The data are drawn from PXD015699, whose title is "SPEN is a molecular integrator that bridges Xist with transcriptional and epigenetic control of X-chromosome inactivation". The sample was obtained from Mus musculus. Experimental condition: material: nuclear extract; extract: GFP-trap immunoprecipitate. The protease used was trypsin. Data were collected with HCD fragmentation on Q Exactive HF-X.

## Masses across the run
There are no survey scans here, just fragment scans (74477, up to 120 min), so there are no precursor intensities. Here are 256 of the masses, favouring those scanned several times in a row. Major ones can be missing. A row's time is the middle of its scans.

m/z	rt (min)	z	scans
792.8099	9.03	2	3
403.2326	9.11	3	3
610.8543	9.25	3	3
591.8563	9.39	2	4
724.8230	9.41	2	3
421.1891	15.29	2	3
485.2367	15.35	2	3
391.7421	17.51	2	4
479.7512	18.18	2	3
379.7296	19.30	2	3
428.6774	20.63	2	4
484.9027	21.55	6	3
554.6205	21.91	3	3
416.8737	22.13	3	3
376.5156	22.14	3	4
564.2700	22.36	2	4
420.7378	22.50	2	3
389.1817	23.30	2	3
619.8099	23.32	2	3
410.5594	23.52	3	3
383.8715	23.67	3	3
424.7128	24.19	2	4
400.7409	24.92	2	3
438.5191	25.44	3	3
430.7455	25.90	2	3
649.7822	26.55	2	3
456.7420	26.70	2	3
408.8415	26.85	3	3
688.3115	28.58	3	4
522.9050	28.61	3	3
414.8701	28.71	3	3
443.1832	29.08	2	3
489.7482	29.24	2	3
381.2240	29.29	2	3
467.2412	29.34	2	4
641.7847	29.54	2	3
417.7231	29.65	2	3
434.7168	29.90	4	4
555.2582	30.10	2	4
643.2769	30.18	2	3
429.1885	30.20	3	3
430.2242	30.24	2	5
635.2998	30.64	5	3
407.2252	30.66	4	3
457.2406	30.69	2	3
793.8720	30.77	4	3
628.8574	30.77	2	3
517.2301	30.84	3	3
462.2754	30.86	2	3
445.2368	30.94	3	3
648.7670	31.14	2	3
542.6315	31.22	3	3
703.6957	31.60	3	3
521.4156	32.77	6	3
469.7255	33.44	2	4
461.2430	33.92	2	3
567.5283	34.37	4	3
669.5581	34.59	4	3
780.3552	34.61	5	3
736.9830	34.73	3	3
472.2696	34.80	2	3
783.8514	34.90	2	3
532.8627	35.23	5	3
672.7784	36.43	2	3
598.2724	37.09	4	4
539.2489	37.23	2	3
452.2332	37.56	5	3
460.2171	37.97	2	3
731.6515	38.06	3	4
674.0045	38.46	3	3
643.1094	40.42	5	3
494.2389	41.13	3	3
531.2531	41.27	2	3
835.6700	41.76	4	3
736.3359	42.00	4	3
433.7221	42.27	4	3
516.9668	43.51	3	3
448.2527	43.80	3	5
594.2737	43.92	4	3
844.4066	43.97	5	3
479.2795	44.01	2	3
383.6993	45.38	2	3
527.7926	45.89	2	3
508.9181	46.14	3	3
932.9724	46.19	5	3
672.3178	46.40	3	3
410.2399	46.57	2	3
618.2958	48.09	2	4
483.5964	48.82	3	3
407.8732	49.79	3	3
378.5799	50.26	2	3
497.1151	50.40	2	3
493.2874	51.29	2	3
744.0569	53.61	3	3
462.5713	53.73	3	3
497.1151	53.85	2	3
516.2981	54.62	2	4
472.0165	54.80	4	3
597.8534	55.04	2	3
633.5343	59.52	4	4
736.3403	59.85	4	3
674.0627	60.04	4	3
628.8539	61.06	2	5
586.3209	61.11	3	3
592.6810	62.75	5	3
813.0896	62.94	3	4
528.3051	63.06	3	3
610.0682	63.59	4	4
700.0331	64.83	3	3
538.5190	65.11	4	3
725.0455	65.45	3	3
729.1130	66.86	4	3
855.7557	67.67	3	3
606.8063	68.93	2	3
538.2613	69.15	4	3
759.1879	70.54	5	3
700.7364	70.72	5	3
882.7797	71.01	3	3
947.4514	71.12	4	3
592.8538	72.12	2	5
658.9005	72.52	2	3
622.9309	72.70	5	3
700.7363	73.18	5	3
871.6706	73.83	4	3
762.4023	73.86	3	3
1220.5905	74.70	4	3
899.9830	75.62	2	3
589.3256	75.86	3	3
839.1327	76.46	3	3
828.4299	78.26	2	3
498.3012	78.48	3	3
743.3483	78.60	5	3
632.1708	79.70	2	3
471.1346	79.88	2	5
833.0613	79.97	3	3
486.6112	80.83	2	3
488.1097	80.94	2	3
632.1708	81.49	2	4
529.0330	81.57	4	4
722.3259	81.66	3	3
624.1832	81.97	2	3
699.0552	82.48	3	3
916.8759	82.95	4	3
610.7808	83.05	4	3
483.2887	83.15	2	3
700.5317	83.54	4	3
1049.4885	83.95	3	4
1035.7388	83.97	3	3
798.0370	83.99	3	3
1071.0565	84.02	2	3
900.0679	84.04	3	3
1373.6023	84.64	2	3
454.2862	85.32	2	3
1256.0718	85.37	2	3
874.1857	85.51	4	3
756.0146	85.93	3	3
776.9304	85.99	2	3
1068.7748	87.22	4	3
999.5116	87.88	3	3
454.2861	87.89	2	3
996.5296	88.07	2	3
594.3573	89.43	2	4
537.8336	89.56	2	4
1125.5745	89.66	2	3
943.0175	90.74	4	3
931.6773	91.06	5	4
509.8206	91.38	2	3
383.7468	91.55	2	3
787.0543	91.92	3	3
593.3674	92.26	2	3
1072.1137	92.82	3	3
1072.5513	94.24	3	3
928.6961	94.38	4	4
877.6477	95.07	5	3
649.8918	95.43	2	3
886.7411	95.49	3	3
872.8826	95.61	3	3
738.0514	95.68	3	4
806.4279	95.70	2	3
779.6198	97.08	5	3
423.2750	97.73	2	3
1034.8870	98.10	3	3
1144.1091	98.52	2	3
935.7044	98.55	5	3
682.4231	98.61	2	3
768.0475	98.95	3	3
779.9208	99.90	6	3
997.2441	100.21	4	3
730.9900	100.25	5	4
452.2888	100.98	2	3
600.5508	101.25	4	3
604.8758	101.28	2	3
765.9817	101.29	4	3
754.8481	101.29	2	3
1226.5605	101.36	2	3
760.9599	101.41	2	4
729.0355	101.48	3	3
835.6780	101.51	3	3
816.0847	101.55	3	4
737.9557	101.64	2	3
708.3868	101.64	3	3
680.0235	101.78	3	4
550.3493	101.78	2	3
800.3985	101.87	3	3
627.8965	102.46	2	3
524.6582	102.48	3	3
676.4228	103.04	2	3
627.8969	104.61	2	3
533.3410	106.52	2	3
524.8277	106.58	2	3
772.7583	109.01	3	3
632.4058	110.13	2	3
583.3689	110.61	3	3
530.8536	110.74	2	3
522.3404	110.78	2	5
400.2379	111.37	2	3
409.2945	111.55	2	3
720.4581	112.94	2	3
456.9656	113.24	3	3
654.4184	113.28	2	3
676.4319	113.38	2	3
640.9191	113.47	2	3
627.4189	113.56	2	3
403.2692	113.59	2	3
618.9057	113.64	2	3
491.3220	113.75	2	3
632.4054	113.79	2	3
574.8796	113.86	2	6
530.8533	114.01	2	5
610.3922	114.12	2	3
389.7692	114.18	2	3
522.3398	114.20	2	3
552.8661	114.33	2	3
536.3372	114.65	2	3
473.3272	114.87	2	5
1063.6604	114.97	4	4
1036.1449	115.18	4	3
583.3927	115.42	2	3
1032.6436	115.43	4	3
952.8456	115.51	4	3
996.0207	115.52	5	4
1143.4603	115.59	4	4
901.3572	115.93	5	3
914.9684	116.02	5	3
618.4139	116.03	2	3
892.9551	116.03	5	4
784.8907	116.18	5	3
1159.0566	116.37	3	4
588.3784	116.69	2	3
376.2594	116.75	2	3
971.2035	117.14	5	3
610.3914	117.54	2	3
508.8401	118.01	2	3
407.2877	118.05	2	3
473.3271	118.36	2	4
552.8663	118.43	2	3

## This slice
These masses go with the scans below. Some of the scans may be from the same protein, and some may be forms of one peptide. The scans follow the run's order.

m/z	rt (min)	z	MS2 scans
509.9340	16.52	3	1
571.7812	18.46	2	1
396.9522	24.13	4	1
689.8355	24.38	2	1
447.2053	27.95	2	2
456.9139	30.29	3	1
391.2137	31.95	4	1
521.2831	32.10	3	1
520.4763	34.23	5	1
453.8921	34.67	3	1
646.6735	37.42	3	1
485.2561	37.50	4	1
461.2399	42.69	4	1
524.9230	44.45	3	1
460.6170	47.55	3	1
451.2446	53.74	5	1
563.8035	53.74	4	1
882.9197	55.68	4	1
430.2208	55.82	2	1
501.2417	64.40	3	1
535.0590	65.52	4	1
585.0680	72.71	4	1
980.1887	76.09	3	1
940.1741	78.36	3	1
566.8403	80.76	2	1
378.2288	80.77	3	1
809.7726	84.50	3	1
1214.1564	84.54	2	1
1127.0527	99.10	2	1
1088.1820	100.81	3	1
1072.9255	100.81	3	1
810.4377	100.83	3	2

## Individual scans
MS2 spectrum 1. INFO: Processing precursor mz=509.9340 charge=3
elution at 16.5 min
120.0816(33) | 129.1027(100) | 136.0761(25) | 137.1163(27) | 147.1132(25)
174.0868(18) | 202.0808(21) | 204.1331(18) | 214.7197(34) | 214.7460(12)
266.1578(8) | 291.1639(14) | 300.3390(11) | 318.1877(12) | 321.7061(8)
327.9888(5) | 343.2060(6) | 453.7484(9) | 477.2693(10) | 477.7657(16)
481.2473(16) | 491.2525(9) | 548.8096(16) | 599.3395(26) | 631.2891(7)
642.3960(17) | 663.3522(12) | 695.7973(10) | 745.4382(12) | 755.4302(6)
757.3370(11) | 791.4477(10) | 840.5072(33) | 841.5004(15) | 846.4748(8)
Matched peaks:
m/z 129.1027: y1-H2O
m/z 147.1132: y1
m/z 174.0868: a2
m/z 202.0808: b2
m/z 321.7061: y6^2+
m/z 343.2060: y3-NH3
m/z 548.8096: y12^2+
m/z 599.3395: y13^2+
m/z 642.3960: y6
m/z 840.5072: y8
Assignment: NSETGGAAPTPGKGRK
Certainty: 90%

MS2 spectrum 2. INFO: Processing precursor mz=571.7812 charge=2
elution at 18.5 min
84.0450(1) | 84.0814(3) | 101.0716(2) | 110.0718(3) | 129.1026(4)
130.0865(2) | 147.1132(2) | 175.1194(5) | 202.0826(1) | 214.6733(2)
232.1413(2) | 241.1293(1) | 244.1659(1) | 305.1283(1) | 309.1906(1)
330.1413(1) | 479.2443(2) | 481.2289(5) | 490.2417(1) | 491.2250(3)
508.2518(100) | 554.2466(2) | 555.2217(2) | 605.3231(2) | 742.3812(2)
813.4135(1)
Matched peaks:
m/z 84.0450: immonium E-H2O
m/z 101.0716: immonium Q
m/z 110.0718: immonium H
m/z 175.1194: y1
m/z 202.0826: b2
m/z 330.1413: b3
m/z 605.3231: y5
m/z 742.3812: y6
m/z 813.4135: y7
Assignment: SNQAHTLSER
Certainty: 90%

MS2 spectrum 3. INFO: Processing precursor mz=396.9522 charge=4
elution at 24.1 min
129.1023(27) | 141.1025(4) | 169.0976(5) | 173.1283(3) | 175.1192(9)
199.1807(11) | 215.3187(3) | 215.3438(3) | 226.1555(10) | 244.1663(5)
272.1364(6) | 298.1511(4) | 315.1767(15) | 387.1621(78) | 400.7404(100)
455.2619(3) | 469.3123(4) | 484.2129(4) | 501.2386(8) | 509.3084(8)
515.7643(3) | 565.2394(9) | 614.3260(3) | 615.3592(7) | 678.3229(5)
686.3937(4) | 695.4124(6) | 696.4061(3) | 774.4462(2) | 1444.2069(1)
Matched peaks: none made
Assignment: none found

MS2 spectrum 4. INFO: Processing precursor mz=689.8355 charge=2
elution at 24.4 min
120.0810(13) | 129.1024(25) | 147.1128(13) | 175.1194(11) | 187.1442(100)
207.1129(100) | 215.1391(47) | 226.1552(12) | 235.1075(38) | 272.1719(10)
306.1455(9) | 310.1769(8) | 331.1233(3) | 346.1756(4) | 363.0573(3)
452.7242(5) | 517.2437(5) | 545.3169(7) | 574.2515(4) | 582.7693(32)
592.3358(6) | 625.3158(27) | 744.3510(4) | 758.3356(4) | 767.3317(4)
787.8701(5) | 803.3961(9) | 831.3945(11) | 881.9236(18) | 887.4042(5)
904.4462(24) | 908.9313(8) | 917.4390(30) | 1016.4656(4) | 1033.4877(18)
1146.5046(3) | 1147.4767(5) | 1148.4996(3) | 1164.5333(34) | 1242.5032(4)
Matched peaks:
m/z 129.1024: y1-H2O
m/z 147.1128: y1
m/z 187.1442: a2
m/z 215.1391: b2
m/z 346.1756: b3
m/z 452.7242: y7^2+
m/z 517.2437: y8^2+
m/z 545.3169: y4
m/z 574.2515: y9-NH3^2+
m/z 582.7693: y9^2+
m/z 803.3961: y6
m/z 887.4042: y7-NH3
m/z 904.4462: y7
m/z 1016.4656: y8-NH3
m/z 1033.4877: y8
m/z 1146.5046: y9-H2O
m/z 1164.5333: y9
Assignment: TIMETEENRQK
Certainty: 99%

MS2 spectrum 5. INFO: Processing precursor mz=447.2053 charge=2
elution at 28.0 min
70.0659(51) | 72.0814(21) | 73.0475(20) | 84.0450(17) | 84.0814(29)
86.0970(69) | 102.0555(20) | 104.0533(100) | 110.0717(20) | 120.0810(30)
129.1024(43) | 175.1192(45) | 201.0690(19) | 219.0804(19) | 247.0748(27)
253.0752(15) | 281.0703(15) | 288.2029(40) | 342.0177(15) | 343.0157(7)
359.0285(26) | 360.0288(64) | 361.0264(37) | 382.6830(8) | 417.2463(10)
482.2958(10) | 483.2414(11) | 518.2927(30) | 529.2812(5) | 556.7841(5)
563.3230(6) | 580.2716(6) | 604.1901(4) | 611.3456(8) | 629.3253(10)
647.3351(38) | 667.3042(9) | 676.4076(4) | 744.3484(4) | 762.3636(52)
Matched peaks:
m/z 84.0450: immonium E-H2O
m/z 86.0970: immonium L/I
m/z 102.0555: immonium E
m/z 104.0533: immonium M
m/z 175.1192: y1
m/z 219.0804: a2
m/z 247.0748: b2
m/z 288.2029: y2
m/z 417.2463: y3
m/z 518.2927: y4
m/z 629.3253: y5-H2O
m/z 647.3351: y5
m/z 744.3484: y6-H2O
m/z 762.3636: y6
Assignment: MDETEIR
Certainty: 99%

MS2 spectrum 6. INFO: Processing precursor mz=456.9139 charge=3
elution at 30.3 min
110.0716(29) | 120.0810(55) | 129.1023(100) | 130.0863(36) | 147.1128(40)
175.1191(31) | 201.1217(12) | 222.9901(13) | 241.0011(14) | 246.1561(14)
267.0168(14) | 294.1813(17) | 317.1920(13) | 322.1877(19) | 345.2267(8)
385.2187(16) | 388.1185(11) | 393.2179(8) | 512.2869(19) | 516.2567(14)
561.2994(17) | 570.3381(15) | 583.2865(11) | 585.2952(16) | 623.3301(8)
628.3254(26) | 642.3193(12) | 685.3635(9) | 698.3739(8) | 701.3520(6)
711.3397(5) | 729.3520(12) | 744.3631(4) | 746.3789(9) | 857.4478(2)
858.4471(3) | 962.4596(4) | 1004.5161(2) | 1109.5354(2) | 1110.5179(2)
Matched peaks:
m/z 120.0810: immonium F
m/z 129.1023: y1-H2O
m/z 130.0863: y1-NH3
m/z 147.1128: y1
m/z 294.1813: y2
m/z 512.2869: y4
m/z 585.2952: b5
m/z 628.3254: y11^2+
m/z 642.3193: b6
m/z 711.3397: b7-H2O
m/z 729.3520: b7
m/z 857.4478: b8
Assignment: IARDEGSKAFFK
Certainty: 99%

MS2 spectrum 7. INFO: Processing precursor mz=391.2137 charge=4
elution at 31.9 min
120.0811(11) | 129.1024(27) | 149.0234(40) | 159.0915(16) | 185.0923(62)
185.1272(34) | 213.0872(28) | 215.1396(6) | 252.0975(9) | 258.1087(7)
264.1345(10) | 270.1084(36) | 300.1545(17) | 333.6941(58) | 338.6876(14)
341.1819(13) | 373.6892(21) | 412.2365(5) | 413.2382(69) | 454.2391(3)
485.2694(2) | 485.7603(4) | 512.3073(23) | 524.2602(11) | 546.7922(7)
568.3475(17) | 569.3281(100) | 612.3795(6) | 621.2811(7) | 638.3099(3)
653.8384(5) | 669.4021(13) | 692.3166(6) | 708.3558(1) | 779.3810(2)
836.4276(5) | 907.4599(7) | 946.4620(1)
Matched peaks:
m/z 120.0811: immonium F
m/z 129.1024: y1-H2O
m/z 185.1272: b2
m/z 454.2391: y8^2+
m/z 546.7922: y10^2+
m/z 653.8384: y12^2+
m/z 708.3558: y5
m/z 836.4276: y7
m/z 907.4599: y8
Assignment: LAADVGKAGAEREFK
Certainty: 90%

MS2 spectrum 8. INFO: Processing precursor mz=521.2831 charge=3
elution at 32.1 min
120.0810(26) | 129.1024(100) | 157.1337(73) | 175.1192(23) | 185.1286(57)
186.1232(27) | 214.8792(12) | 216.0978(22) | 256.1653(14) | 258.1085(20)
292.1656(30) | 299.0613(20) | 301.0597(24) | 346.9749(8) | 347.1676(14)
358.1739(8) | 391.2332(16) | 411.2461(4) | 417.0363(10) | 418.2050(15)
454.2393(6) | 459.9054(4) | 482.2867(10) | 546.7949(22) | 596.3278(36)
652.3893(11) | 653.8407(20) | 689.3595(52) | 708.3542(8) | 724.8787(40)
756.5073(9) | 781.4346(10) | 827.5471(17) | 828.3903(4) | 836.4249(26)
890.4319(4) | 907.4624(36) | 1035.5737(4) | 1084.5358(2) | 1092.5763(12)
The same neutral mass as scan 7, at another charge and at about the same time. Recurring here: that scan's b2, y7, y8, y8^2+, y10^2+ and y12^2+.
Matched peaks:
m/z 120.0810: immonium F
m/z 129.1024: y1-H2O
m/z 157.1337: a2
m/z 185.1286: b2
m/z 186.1232: GK internal
m/z 256.1653: b3
m/z 258.1085: AAD internal
m/z 454.2393: y8^2+
m/z 459.9054: y13^3+
m/z 546.7949: y10^2+
m/z 596.3278: y11^2+
m/z 653.8407: y12^2+
m/z 689.3595: y13^2+
m/z 724.8787: y14^2+
m/z 836.4249: y7
m/z 890.4319: y8-NH3
m/z 907.4624: y8
m/z 1092.5763: y10
Assignment: LAADVGKAGAEREFK
Certainty: 99%

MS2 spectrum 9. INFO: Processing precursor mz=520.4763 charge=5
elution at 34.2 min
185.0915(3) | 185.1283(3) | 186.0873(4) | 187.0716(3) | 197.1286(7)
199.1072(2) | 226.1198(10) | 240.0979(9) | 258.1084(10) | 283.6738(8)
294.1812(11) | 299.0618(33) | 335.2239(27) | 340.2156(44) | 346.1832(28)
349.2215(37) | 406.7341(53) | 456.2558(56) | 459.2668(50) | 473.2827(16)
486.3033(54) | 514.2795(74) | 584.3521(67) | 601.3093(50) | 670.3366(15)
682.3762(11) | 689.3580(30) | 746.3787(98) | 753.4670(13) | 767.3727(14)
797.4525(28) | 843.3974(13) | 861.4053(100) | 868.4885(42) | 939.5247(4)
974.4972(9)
Matched peaks:
m/z 486.3033: y4
m/z 601.3093: b17^3+
m/z 689.3580: b12^2+
m/z 797.4525: y7
m/z 868.4885: y8
m/z 939.5247: y9
Assignment: AREEGRAPEQRPAPNAAPVDPTLR
Certainty: 60%

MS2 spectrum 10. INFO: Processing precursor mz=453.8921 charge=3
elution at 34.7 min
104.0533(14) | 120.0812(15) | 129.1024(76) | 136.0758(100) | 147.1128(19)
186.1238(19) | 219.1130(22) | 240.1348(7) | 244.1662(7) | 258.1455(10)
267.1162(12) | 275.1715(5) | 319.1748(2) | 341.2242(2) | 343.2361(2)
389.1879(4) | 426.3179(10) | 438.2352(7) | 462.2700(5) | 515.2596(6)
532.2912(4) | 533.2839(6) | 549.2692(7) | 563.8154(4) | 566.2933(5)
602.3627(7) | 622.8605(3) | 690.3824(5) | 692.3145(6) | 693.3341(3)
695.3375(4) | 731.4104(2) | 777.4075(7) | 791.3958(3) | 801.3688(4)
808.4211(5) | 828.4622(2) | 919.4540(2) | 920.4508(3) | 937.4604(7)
Matched peaks:
m/z 104.0533: immonium M
m/z 129.1024: y1-H2O
m/z 136.0758: immonium Y
m/z 147.1128: y1
m/z 258.1455: y2-NH3
m/z 267.1162: a2
m/z 275.1715: y2
m/z 389.1879: MKE internal
m/z 438.2352: y3
m/z 533.2839: y8^2+
m/z 549.2692: y4-NH3
m/z 566.2933: y4
m/z 695.3375: y5
m/z 791.3958: y6-NH3
m/z 808.4211: y6
m/z 919.4540: y7-H2O
m/z 937.4604: y7
Assignment: YMKELEQYQK
Certainty: 99%

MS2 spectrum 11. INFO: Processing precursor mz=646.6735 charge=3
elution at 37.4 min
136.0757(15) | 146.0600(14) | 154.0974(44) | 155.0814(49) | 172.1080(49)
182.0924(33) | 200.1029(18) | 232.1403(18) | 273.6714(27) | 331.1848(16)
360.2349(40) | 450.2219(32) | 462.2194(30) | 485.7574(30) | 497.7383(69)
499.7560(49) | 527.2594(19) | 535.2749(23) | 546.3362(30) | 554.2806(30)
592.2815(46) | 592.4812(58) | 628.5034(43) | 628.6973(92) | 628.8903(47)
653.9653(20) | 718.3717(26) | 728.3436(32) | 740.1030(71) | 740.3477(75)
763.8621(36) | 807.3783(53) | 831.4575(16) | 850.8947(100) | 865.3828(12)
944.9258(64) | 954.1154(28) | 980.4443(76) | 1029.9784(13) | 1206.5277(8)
Matched peaks:
m/z 462.2194: b8^2+
m/z 497.7383: b9^2+
m/z 554.2806: b10^2+
m/z 718.3717: y7
m/z 831.4575: y8
Assignment: TQVRDHGEALLAVGSEQK
Certainty: 60%

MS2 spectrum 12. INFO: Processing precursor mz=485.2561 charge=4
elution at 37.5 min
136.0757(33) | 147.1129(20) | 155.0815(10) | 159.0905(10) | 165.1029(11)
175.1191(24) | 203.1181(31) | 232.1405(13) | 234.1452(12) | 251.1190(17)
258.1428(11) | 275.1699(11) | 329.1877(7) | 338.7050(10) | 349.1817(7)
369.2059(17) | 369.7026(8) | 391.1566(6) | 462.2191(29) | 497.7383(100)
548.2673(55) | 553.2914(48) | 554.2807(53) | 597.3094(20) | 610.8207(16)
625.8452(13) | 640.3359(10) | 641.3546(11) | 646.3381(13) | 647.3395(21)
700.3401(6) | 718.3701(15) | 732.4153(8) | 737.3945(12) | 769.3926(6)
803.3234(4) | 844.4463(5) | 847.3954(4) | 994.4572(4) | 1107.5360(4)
Matched peaks:
m/z 147.1129: y1
m/z 258.1428: y2-NH3
m/z 275.1699: y2
m/z 329.1877: b3
m/z 462.2191: b8^2+
m/z 497.7383: b9^2+
m/z 548.2673: y5
m/z 554.2807: b10^2+
m/z 610.8207: b11^2+
m/z 646.3381: b12^2+
m/z 647.3395: y6
m/z 718.3701: y7
m/z 994.4572: b9
m/z 1107.5360: b10
Assignment: TQVRDHGEALLAVGSEQK
Certainty: 99%

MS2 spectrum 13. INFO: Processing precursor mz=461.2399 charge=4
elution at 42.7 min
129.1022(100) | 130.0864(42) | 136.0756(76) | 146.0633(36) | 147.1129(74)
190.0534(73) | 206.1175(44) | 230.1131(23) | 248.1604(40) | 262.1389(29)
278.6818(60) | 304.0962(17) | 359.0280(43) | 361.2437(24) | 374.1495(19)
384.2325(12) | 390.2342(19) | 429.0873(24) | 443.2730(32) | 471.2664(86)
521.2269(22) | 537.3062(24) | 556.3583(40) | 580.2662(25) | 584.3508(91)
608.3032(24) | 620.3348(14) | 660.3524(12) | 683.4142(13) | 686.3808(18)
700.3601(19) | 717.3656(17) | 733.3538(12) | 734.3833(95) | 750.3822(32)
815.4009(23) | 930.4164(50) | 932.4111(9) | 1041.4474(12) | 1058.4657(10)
Matched peaks:
m/z 129.1022: y1-H2O
m/z 130.0864: y1-NH3
m/z 136.0756: immonium Y
m/z 147.1129: y1
m/z 230.1131: TQ internal
m/z 262.1389: y2
m/z 384.2325: b3
m/z 390.2342: y3
m/z 443.2730: a4
m/z 471.2664: b4
m/z 521.2269: y8-NH3^2+
m/z 537.3062: y4
m/z 556.3583: a5
m/z 580.2662: y9^2+
m/z 584.3508: b5
m/z 683.4142: b6
m/z 700.3601: y5
m/z 815.4009: y6
m/z 930.4164: y7
m/z 1041.4474: y8-NH3
m/z 1058.4657: y8
Assignment: LRNSLVTQDDYFKDK
Certainty: 99%

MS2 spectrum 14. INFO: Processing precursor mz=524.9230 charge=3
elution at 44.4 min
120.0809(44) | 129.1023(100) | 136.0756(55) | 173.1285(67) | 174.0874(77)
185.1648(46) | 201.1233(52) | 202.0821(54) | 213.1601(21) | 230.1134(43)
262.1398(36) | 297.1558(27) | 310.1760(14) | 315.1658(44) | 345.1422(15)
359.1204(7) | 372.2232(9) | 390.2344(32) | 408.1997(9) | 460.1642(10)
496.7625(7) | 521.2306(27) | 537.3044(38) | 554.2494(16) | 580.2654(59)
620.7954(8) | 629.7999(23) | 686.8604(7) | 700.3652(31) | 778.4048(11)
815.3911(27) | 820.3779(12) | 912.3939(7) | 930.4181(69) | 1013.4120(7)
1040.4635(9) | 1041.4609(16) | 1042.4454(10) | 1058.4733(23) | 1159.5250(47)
Against scan 13, the neutral mass is about 269.18 Da lighter. The peaks in common include that scan's y2, y3, y4, y5, y6, y7, y8 and y9^2+. Shifted by that mass: scan 13's b4 to 202.0821 (b2 here), b5 to 315.1658 (b3 here).
Matched peaks:
m/z 120.0809: immonium F
m/z 129.1023: y1-H2O
m/z 136.0756: immonium Y
m/z 173.1285: SL-CO internal
m/z 174.0874: a2
m/z 185.1648: LV-CO internal
m/z 201.1233: SL internal
m/z 202.0821: b2
m/z 213.1601: LV internal
m/z 230.1134: TQ internal
m/z 262.1398: y2
m/z 297.1558: b3-H2O
m/z 315.1658: b3
m/z 345.1422: TQD internal
m/z 359.1204: QDD internal
m/z 372.2232: y3-H2O
m/z 390.2344: y3
m/z 408.1997: y6^2+
m/z 460.1642: TQDD internal
m/z 521.2306: y8-NH3^2+
m/z 537.3044: y4
m/z 580.2654: y9^2+
m/z 620.7954: y10-H2O^2+
m/z 629.7999: y10^2+
m/z 700.3652: y5
m/z 815.3911: y6
m/z 930.4181: y7
m/z 1040.4635: y8-H2O
m/z 1058.4733: y8
m/z 1159.5250: y9
Assignment: NSLVTQDDYFKDK
Certainty: 99%

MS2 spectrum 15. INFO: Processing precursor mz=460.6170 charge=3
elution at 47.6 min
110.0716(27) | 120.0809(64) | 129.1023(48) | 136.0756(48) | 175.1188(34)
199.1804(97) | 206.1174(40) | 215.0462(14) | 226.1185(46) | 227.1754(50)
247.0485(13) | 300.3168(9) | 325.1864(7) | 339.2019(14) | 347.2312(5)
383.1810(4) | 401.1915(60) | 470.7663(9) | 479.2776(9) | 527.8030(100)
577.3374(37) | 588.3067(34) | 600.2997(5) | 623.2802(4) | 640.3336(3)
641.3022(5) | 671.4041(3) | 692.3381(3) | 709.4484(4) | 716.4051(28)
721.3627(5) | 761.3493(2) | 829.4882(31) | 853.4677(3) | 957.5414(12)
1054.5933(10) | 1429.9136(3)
Matched peaks:
m/z 175.1188: y1
m/z 199.1804: a2
m/z 226.1185: PQ internal
m/z 227.1754: b2
m/z 325.1864: VPQ internal
m/z 339.2019: PQL internal
m/z 470.7663: y8-NH3^2+
m/z 479.2776: y8^2+
m/z 527.8030: y9^2+
m/z 577.3374: y10^2+
m/z 588.3067: y5
m/z 716.4051: y6
m/z 829.4882: y7
m/z 957.5414: y8
m/z 1054.5933: y9
Assignment: IIVPQLKGEVQR
Certainty: 99%

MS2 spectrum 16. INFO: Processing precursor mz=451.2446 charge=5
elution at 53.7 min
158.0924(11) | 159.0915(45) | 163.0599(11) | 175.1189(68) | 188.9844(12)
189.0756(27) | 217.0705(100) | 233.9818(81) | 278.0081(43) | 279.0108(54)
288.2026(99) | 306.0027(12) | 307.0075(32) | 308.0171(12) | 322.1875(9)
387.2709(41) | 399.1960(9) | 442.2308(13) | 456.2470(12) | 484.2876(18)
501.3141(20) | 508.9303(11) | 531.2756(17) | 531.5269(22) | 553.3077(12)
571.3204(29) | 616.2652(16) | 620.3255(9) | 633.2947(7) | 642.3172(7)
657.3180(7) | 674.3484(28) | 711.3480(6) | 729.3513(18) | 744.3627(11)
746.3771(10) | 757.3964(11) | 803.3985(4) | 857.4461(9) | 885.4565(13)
Compared with scan 6, this peptide measures about 883.47 Da heavier. Shared peaks include scan 6's b6, b7 and b8.
Matched peaks:
m/z 158.0924: y1-NH3
m/z 159.0915: immonium W
m/z 175.1189: y1
m/z 288.2026: y2
m/z 387.2709: y3
m/z 484.2876: y4-NH3
m/z 501.3141: y4
m/z 571.3204: y5-NH3
m/z 642.3172: b6
m/z 711.3480: b7-H2O
m/z 729.3513: b7
m/z 757.3964: y6-NH3
m/z 857.4461: b8
m/z 885.4565: y8-NH3
Assignment: IARDEGSKAFFKGAWSNVLR
Certainty: 90%

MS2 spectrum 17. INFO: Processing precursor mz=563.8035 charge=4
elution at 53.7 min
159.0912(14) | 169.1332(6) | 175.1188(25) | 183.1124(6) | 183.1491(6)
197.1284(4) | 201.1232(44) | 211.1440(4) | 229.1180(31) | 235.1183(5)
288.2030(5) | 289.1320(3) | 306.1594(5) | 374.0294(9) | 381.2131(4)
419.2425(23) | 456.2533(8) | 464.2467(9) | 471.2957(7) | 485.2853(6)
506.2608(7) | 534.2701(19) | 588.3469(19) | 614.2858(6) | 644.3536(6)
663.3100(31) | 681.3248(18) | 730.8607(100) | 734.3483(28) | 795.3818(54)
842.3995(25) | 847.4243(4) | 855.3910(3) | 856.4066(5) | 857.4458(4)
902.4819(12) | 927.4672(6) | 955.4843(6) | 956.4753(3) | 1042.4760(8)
The same neutral mass as scan 16, at another charge and at about the same time. The peaks in common include that scan's b8, y1 and y2.
Matched peaks:
m/z 159.0912: immonium W
m/z 175.1188: y1
m/z 288.2030: y2
m/z 456.2533: b4
m/z 588.3469: y5
m/z 857.4458: b8
m/z 902.4819: y8
m/z 956.4753: y17^2+
Assignment: IARDEGSKAFFKGAWSNVLR
Certainty: 90%

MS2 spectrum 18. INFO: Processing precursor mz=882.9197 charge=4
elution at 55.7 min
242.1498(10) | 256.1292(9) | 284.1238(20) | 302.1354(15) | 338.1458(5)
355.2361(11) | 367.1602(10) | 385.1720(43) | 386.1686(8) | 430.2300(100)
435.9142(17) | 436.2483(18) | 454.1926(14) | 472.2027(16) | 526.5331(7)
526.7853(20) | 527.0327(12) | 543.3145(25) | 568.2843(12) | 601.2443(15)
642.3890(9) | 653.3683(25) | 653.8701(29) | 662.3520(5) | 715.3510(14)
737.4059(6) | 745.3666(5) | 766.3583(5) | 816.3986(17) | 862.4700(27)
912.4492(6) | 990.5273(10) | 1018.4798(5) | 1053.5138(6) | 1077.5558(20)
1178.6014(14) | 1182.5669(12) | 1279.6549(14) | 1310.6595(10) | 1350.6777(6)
Matched peaks:
m/z 284.1238: b3-H2O
m/z 302.1354: b3
m/z 385.1720: b4-H2O
m/z 430.2300: y4
m/z 472.2027: b5-H2O
m/z 543.3145: y5
m/z 601.2443: b6-H2O
m/z 642.3890: y6
m/z 862.4700: y8
m/z 990.5273: y9
m/z 1077.5558: y10
m/z 1178.6014: y11
m/z 1279.6549: y12
Assignment: (ac)-SATTSEAPNSAVSREASTQSSSATTSQGYVLPEGK
Certainty: 90%

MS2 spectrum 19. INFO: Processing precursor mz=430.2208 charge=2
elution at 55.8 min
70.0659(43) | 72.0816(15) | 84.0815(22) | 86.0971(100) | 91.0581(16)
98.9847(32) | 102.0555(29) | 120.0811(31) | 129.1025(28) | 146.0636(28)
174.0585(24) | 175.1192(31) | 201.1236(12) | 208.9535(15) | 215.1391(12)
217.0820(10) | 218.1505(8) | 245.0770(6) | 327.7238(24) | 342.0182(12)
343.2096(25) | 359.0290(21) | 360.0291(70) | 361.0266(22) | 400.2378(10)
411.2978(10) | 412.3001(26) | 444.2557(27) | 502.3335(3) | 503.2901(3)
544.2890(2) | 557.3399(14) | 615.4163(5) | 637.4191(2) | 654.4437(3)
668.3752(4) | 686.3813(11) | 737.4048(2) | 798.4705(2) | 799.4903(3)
Matched peaks:
m/z 70.0659: immonium P
m/z 86.0971: immonium L/I
m/z 102.0555: immonium E
m/z 146.0636: a1
m/z 174.0585: b1
m/z 175.1192: y1
m/z 215.1391: IT internal
m/z 343.2096: y3
m/z 444.2557: y4
m/z 557.3399: y5
m/z 668.3752: y6-H2O
m/z 686.3813: y6
Assignment: (ac)-MEITPAR
Certainty: 99%

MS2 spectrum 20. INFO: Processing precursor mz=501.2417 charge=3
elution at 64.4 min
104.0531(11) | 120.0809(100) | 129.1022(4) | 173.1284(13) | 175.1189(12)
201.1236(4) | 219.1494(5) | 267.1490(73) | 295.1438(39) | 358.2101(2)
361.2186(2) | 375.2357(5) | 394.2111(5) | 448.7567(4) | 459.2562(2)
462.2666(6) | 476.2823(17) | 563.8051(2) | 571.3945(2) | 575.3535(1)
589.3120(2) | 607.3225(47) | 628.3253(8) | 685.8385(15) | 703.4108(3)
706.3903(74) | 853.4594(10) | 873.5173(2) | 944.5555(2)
Matched peaks:
m/z 104.0531: immonium M
m/z 120.0809: immonium F
m/z 175.1189: y1
m/z 448.7567: y7^2+
m/z 563.8051: y9^2+
m/z 628.3253: y10^2+
m/z 685.8385: y11^2+
Assignment: MDETEIRSFFAR
Certainty: 90%
Apparently also in the isolation window: FFVMTSLR (2+, m/z 500.77): b2 295.1438, y3 375.2357, b3 394.2111, y4 476.2823, y5 607.3225, y6 706.3903, y7 853.4594

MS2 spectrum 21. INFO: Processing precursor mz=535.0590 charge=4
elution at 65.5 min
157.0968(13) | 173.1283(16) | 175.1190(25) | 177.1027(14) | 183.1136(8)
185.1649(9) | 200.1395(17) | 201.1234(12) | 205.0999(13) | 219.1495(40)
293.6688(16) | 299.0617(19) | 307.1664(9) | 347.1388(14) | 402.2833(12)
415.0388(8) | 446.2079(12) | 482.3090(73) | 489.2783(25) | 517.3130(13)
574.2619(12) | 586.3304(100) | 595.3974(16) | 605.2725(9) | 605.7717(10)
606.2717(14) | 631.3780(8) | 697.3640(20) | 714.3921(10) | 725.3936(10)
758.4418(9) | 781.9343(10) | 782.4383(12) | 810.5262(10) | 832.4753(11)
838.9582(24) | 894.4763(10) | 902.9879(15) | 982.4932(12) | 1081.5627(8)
Matched peaks:
m/z 175.1190: y1
m/z 219.1495: a2
m/z 482.3090: y4
m/z 595.3974: y5
m/z 810.5262: y7
m/z 832.4753: y15^2+
Assignment: FVNIAERSPVDVSKIPLPR
Certainty: 90%

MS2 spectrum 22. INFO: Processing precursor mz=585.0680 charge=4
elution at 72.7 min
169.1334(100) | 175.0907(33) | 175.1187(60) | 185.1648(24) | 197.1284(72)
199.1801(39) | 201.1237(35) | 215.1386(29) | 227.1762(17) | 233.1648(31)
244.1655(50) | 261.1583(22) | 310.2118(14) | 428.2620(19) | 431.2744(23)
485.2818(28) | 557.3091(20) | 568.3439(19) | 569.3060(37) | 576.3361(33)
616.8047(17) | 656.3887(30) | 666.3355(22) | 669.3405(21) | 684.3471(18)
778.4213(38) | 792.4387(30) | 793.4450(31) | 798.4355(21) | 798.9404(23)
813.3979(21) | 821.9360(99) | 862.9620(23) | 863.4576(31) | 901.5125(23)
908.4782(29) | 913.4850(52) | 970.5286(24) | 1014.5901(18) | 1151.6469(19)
Matched peaks:
m/z 175.0907: a2
m/z 175.1187: y1
m/z 310.2118: PVI internal
m/z 431.2744: y3
m/z 576.3361: y9^2+
m/z 669.3405: PVITEE internal
m/z 798.4355: y13^2+
m/z 798.9404: y13^2+ 13C
m/z 862.9620: y14^2+
m/z 863.4576: y14^2+ 13C
m/z 901.5125: y7
m/z 913.4850: y15^2+
m/z 1014.5901: y8
m/z 1151.6469: y9
Assignment: MAPVITEETTLHLEDIIKQR
Certainty: 90%

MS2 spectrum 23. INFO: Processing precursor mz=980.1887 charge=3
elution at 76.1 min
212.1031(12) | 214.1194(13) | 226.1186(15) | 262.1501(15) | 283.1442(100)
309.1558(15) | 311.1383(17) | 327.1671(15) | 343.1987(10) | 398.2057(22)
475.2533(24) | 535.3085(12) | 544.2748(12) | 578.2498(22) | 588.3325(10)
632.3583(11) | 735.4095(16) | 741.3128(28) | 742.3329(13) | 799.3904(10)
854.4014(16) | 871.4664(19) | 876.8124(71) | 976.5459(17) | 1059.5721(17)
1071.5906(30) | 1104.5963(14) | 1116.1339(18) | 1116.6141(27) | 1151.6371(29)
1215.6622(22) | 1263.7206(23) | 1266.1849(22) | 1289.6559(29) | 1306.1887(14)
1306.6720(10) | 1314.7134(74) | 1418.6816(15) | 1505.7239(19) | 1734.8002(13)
Matched peaks:
m/z 214.1194: GGV internal
m/z 283.1442: a2
m/z 309.1558: PTQ-H2O internal
m/z 311.1383: b2
m/z 327.1671: PTQ internal
m/z 343.1987: y3-H2O
m/z 398.2057: PTQA internal
m/z 475.2533: y5
m/z 588.3325: y6
m/z 735.4095: y7
m/z 876.8124: y23^3+
m/z 976.5459: y9
m/z 1059.5721: y18^2+
m/z 1116.1339: y19^2+
m/z 1151.6371: y20^2+
m/z 1215.6622: y21^2+
m/z 1266.1849: y22^2+
m/z 1289.6559: b22^2+
m/z 1306.1887: y23-NH3^2+
m/z 1314.7134: y23^2+
Assignment: YFPTQALNFAFKDKYKQIFLGGVDK
Certainty: 90%

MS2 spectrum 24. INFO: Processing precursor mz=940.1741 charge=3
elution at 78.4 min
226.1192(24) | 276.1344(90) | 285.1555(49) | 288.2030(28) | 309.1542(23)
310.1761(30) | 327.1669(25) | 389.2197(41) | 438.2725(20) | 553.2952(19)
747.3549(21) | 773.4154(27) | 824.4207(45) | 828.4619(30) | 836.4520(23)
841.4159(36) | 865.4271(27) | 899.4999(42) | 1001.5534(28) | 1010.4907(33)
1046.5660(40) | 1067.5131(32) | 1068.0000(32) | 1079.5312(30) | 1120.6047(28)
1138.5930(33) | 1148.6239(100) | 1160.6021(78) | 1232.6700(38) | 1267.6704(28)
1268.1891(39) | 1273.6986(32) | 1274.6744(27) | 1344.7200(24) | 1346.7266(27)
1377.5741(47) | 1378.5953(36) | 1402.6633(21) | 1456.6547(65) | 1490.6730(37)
Matched peaks:
m/z 285.1555: b3
m/z 309.1542: PTQ-H2O internal
m/z 310.1761: y2
m/z 327.1669: PTQ internal
m/z 438.2725: y3
m/z 553.2952: y4
m/z 773.4154: b14^2+
m/z 828.4619: y6
m/z 899.4999: y7
m/z 1001.5534: b9
m/z 1046.5660: y8
m/z 1148.6239: b10
m/z 1160.6021: y9
m/z 1267.6704: y21^2+
m/z 1273.6986: y10
m/z 1344.7200: y11
m/z 1346.7266: b12
Assignment: GNLANVIRYFPTQALNFAFKDKYK
Certainty: 99%

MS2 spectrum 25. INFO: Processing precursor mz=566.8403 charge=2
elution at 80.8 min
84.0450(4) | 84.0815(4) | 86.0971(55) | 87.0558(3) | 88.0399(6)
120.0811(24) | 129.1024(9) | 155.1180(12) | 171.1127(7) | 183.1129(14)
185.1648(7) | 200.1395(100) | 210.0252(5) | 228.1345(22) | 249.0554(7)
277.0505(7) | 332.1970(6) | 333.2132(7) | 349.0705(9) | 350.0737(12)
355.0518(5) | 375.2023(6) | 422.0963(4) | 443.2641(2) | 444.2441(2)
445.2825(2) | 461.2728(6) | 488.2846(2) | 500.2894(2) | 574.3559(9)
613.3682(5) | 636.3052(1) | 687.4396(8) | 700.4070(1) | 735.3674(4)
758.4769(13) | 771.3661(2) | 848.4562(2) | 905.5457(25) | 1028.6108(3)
Matched peaks:
m/z 84.0450: immonium Q-NH3
m/z 84.0815: immonium K-NH3
m/z 86.0971: immonium L/I
m/z 87.0558: a1
m/z 120.0811: immonium F
m/z 129.1024: y1-H2O
m/z 200.1395: a2
m/z 228.1345: b2
m/z 332.1970: IFA internal
m/z 333.2132: y3
m/z 375.2023: b3
m/z 443.2641: y4-H2O
m/z 444.2441: y4-NH3
m/z 445.2825: IFAI internal
m/z 461.2728: y4
m/z 574.3559: y5
m/z 687.4396: y6
m/z 758.4769: y7
m/z 905.5457: y8
Assignment: NIFAILQSVK
Certainty: 99%

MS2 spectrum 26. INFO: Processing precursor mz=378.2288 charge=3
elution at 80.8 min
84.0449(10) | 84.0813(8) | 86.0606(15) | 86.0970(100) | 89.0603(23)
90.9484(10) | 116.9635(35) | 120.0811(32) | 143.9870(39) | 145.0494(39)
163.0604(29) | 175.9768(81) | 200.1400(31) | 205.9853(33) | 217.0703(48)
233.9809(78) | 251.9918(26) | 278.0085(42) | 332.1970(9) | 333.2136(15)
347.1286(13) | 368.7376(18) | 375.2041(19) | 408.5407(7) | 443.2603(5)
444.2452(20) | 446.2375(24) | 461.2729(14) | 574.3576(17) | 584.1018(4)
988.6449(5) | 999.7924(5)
The same neutral mass as scan 25, at another charge and at about the same time. Recurring here: that scan's b3, y3, y4 and y5.
Matched peaks:
m/z 84.0449: immonium Q-NH3
m/z 84.0813: immonium K-NH3
m/z 86.0970: immonium L/I
m/z 120.0811: immonium F
m/z 200.1400: a2
m/z 332.1970: IFA internal
m/z 333.2136: y3
m/z 375.2041: b3
m/z 443.2603: y4-H2O
m/z 444.2452: y4-NH3
m/z 446.2375: b4
m/z 461.2729: y4
m/z 574.3576: y5
Assignment: NIFAILQSVK
Certainty: 99%

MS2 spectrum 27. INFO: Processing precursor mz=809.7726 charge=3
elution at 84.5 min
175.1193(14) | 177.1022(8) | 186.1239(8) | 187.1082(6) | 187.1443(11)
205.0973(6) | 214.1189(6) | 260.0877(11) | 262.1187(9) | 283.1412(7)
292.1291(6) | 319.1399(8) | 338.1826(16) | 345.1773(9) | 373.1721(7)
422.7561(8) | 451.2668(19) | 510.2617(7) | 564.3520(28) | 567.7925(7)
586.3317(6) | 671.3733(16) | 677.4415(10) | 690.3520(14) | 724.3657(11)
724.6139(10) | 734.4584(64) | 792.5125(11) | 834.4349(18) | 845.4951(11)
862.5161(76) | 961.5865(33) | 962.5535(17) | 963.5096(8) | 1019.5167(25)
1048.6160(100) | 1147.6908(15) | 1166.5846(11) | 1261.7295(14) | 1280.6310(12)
Matched peaks:
m/z 175.1193: y1
m/z 177.1022: GF-CO internal
m/z 186.1239: KG internal
m/z 187.1082: VS internal
m/z 205.0973: GF internal
m/z 214.1189: NV internal
m/z 260.0877: b3
m/z 262.1187: FN internal
m/z 292.1291: YQ internal
m/z 319.1399: GFN internal
m/z 338.1826: y2
m/z 345.1773: a4
m/z 373.1721: b4
m/z 451.2668: y3
m/z 510.2617: b10^2+
m/z 564.3520: y4
m/z 671.3733: b7
m/z 677.4415: y5
m/z 690.3520: b13^2+
m/z 734.4584: y6
m/z 834.4349: b8
m/z 845.4951: y7-NH3
m/z 862.5161: y7
m/z 961.5865: y8
m/z 1019.5167: b10
m/z 1048.6160: y9
m/z 1147.6908: y10
m/z 1166.5846: b11
m/z 1261.7295: y11
m/z 1280.6310: b12
Assignment: SDGIKGLYQGFNVSVQGIIIYR
Certainty: 99%

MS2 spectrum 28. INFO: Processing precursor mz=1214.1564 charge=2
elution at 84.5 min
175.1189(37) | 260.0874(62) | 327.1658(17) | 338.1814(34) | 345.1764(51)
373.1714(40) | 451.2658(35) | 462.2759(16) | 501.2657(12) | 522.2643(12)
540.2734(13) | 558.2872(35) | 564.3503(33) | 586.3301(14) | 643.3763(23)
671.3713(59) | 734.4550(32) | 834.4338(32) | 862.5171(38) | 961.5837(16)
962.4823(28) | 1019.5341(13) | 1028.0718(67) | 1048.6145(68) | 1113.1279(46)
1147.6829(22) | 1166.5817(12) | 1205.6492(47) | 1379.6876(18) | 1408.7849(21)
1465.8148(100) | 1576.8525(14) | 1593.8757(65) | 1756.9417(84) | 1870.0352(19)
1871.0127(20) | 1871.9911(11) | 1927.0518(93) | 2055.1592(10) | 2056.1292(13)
The same neutral mass as scan 27, at another charge and at about the same time. The peaks in common include scan 27's y2, y3, y4, y6, y7, y8, y9 and y10.
Matched peaks:
m/z 175.1189: y1
m/z 260.0874: b3
m/z 338.1814: y2
m/z 345.1764: a4
m/z 373.1714: b4
m/z 451.2658: y3
m/z 501.2657: b5
m/z 540.2734: b6-H2O
m/z 558.2872: b6
m/z 564.3503: y4
m/z 643.3763: a7
m/z 671.3713: b7
m/z 734.4550: y6
m/z 834.4338: b8
m/z 862.5171: y7
m/z 961.5837: y8
m/z 1028.0718: y18^2+
m/z 1048.6145: y9
m/z 1113.1279: y20^2+
m/z 1147.6829: y10
m/z 1166.5817: b11
m/z 1205.6492: precursor-NH3^2+
m/z 1379.6876: b13
m/z 1408.7849: y12
m/z 1465.8148: y13
m/z 1576.8525: y14-NH3
m/z 1593.8757: y14
m/z 1756.9417: y15
m/z 1870.0352: y16
m/z 1927.0518: y17
Assignment: SDGIKGLYQGFNVSVQGIIIYR
Certainty: 99%

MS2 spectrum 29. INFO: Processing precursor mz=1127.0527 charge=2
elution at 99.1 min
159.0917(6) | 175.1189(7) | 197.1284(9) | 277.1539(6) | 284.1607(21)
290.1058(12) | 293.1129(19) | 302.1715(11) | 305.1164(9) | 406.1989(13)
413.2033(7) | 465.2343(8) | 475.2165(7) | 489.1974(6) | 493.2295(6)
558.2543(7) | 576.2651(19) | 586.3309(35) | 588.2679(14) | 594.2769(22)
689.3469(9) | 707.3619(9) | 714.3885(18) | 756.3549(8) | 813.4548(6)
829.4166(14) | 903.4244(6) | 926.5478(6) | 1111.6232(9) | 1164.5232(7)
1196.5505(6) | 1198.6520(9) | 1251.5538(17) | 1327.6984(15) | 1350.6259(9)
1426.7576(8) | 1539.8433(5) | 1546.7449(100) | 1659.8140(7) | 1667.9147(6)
Matched peaks:
m/z 197.1284: PV internal
m/z 277.1539: LY internal
m/z 284.1607: b3-H2O
m/z 293.1129: YE internal
m/z 302.1715: b3
m/z 406.1989: LYE internal
m/z 465.2343: b4
m/z 493.2295: SLYE internal
m/z 576.2651: b5-H2O
m/z 594.2769: b5
m/z 689.3469: b6-H2O
m/z 707.3619: b6
m/z 756.3549: y6
m/z 903.4244: y7
m/z 1164.5232: y10
m/z 1251.5538: y11
m/z 1350.6259: y12
m/z 1546.7449: y14
m/z 1659.8140: y15
Assignment: TSLYEIPVVSSSSFFEEFGK
Certainty: 90%

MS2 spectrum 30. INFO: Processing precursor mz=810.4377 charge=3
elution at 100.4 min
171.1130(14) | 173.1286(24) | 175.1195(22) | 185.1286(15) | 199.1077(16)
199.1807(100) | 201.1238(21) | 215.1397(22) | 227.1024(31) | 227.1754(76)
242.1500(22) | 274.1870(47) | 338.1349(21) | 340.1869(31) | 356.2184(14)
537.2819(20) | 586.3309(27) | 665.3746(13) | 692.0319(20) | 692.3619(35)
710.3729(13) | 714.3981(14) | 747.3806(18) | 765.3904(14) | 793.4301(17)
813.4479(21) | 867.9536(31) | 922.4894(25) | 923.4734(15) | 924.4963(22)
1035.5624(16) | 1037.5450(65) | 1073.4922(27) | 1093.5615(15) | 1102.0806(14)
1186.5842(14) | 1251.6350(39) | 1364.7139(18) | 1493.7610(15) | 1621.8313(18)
Matched peaks:
m/z 173.1286: IS-CO internal
m/z 175.1195: y1
m/z 199.1077: EP-CO internal
m/z 199.1807: a2
m/z 201.1238: IS internal
m/z 227.1024: EP internal
m/z 227.1754: b2
m/z 242.1500: LQ internal
m/z 340.1869: LEP internal
m/z 356.2184: b3
m/z 537.2819: y4
m/z 665.3746: y5
m/z 692.0319: y17^3+
m/z 692.3619: y17^3+ 13C
m/z 710.3729: PELLQE internal
m/z 747.3806: y12^2+
m/z 793.4301: y6
m/z 867.9536: y14^2+
m/z 922.4894: y7
m/z 924.4963: y15^2+
m/z 1035.5624: y8
m/z 1037.5450: y17^2+
m/z 1093.5615: y18-NH3^2+
m/z 1102.0806: y18^2+
m/z 1251.6350: y10
m/z 1364.7139: y11
m/z 1493.7610: y12
m/z 1621.8313: y13
Assignment: LLEPELLQEISEIEQKFNTR
Certainty: 99%

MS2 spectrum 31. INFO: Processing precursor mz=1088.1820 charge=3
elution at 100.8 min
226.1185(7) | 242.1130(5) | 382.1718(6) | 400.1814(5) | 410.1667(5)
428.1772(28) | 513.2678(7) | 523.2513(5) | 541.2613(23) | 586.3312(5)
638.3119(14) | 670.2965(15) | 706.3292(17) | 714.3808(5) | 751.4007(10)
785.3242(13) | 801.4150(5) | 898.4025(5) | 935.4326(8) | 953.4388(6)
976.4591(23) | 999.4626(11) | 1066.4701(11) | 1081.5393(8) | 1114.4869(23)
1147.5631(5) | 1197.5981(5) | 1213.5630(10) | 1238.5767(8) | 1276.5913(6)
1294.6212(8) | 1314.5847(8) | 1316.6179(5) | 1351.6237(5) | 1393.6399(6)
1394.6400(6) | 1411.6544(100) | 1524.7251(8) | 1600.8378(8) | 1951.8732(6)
Matched peaks:
m/z 670.2965: y5
m/z 706.3292: y12^2+
m/z 785.3242: y6
m/z 898.4025: y7
m/z 935.4326: b9-H2O
m/z 953.4388: b9
m/z 999.4626: y8
m/z 1066.4701: b10-H2O
m/z 1114.4869: y9
m/z 1213.5630: y10
m/z 1276.5913: b12-H2O
m/z 1294.6212: b12
m/z 1314.5847: y11
m/z 1393.6399: y12-H2O
m/z 1394.6400: y26^2+
m/z 1411.6544: y12
m/z 1524.7251: y13
Assignment: QMLTSSFASMPLP(ox)GSGEIPTVDTIDSYMNR isolated at M+1
Certainty: 55%
Also possible: QMLTSSFASM(ox)PLPGSGEIPTVDTIDSYMNR isolated at M+1 [25%]; QMLTSSFASMP(ox)LPGSGEIPTVDTIDSYMNR isolated at M+1 [10%]
The site of the modification is ambiguous.

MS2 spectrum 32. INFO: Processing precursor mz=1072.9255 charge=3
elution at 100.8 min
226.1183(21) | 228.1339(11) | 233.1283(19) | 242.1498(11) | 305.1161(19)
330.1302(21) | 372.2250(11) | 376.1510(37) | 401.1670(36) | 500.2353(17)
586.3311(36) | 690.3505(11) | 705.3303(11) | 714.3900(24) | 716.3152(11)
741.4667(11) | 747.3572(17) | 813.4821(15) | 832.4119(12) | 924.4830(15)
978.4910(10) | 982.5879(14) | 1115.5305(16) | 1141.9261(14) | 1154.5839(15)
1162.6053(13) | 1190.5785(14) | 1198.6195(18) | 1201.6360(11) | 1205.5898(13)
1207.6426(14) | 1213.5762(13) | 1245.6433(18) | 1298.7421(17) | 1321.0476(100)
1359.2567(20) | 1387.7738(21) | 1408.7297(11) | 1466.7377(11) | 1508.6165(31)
Matched peaks:
m/z 228.1339: GVA internal
m/z 242.1498: AAV internal
m/z 330.1302: b3
m/z 401.1670: b4
m/z 500.2353: b5
m/z 690.3505: b13^2+
m/z 716.3152: b7-H2O
m/z 741.4667: y6
m/z 747.3572: b15^2+
m/z 832.4119: b17^2+
m/z 982.5879: y9
m/z 1359.2567: y27^2+
Assignment: (ac)-TDAAVSFAKDFLAGGVAAAISKTAVAPIERVK
Certainty: 90%

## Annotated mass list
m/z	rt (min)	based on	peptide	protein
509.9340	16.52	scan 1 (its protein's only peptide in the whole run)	NSETGGAAPTPGKGRK	She (rests on one peptide)
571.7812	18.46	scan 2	SNQAHTLSER	Ibtk
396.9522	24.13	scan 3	no label	-
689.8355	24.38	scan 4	TIMETEENRQK	Ibtk
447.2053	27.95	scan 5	MDETEIR	Dazl
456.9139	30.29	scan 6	IARDEGSKAFFK	Slc25a5
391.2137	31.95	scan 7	LAADVGKAGAEREFK	Slc25a5
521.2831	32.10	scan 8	LAADVGKAGAEREFK	Slc25a5
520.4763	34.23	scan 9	AREEGRAPEQRPAPNAAPVDPTLR (uncertain)	Cdc73, if the peptide is right
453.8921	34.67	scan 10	YMKELEQYQK	Hmg20a
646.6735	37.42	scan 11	TQVRDHGEALLAVGSEQK (uncertain)	Dmrtc1c2, if the peptide is right
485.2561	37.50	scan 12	TQVRDHGEALLAVGSEQK	Dmrtc1c2
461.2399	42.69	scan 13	LRNSLVTQDDYFKDK	Dazl
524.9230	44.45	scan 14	NSLVTQDDYFKDK	Dazl
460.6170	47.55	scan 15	IIVPQLKGEVQR	Amt
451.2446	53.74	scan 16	IARDEGSKAFFKGAWSNVLR	Slc25a5
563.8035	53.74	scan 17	IARDEGSKAFFKGAWSNVLR	Slc25a5
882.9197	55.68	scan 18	(ac)-SATTSEAPNSAVSREASTQSSSATTSQGYVLPEGK	Dazl
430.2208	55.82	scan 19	(ac)-MEITPAR	Gtf2h4
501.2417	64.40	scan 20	MDETEIRSFFAR	Dazl
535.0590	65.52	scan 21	FVNIAERSPVDVSKIPLPR	Kdm4a
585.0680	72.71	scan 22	MAPVITEETTLHLEDIIKQR	Mphosph10
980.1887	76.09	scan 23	YFPTQALNFAFKDKYKQIFLGGVDK	Slc25a5
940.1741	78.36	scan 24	GNLANVIRYFPTQALNFAFKDKYK	Slc25a5 (or a close relative)
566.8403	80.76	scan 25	NIFAILQSVK	Cdc73
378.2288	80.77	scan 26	NIFAILQSVK	Cdc73
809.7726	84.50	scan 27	SDGIKGLYQGFNVSVQGIIIYR	Slc25a5
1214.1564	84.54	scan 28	SDGIKGLYQGFNVSVQGIIIYR	Slc25a5
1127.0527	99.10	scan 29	TSLYEIPVVSSSSFFEEFGK	Ibtk
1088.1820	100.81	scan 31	QMLTSSFASMPLP(ox)GSGEIPTVDTIDSYMNR isolated at M+1 (site uncertain)	Hmg20a
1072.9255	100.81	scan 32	(ac)-TDAAVSFAKDFLAGGVAAAISKTAVAPIERVK	Slc25a5
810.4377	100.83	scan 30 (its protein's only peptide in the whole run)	LLEPELLQEISEIEQKFNTR	Dtx3l (rests on one peptide)

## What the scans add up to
- Scans 2, 4 and 29: 3 peptides of Inhibitor of Bruton tyrosine kinase (Ibtk, Q6ZPR6). These scans cover residues 534-553, 689-698 and 1124-1134 of its 1352 residues.
- Scans 5, 13, 14, 18 and 20: 5 peptides of Deleted in azoospermia-like (Dazl, Q64368). These scans cover residues 2-36, 51-62 and 266-280 of its 298 residues.
- Scans 6, 7, 8, 16, 17, 23, 24, 27, 28 and 32: 7 peptides of ADP/ATP translocase 2 (Slc25a5, P51881). These scans cover residues 2-33, 73-105, 141-155, 167-188 and 261-280 of its 298 residues. 1 of the peptides could also come from a close relative.
- Scans 10 and 31: 2 peptides of High mobility group protein 20A (Hmg20a, Q9DC33). These scans cover residues 162-171 and 289-318 of its 346 residues.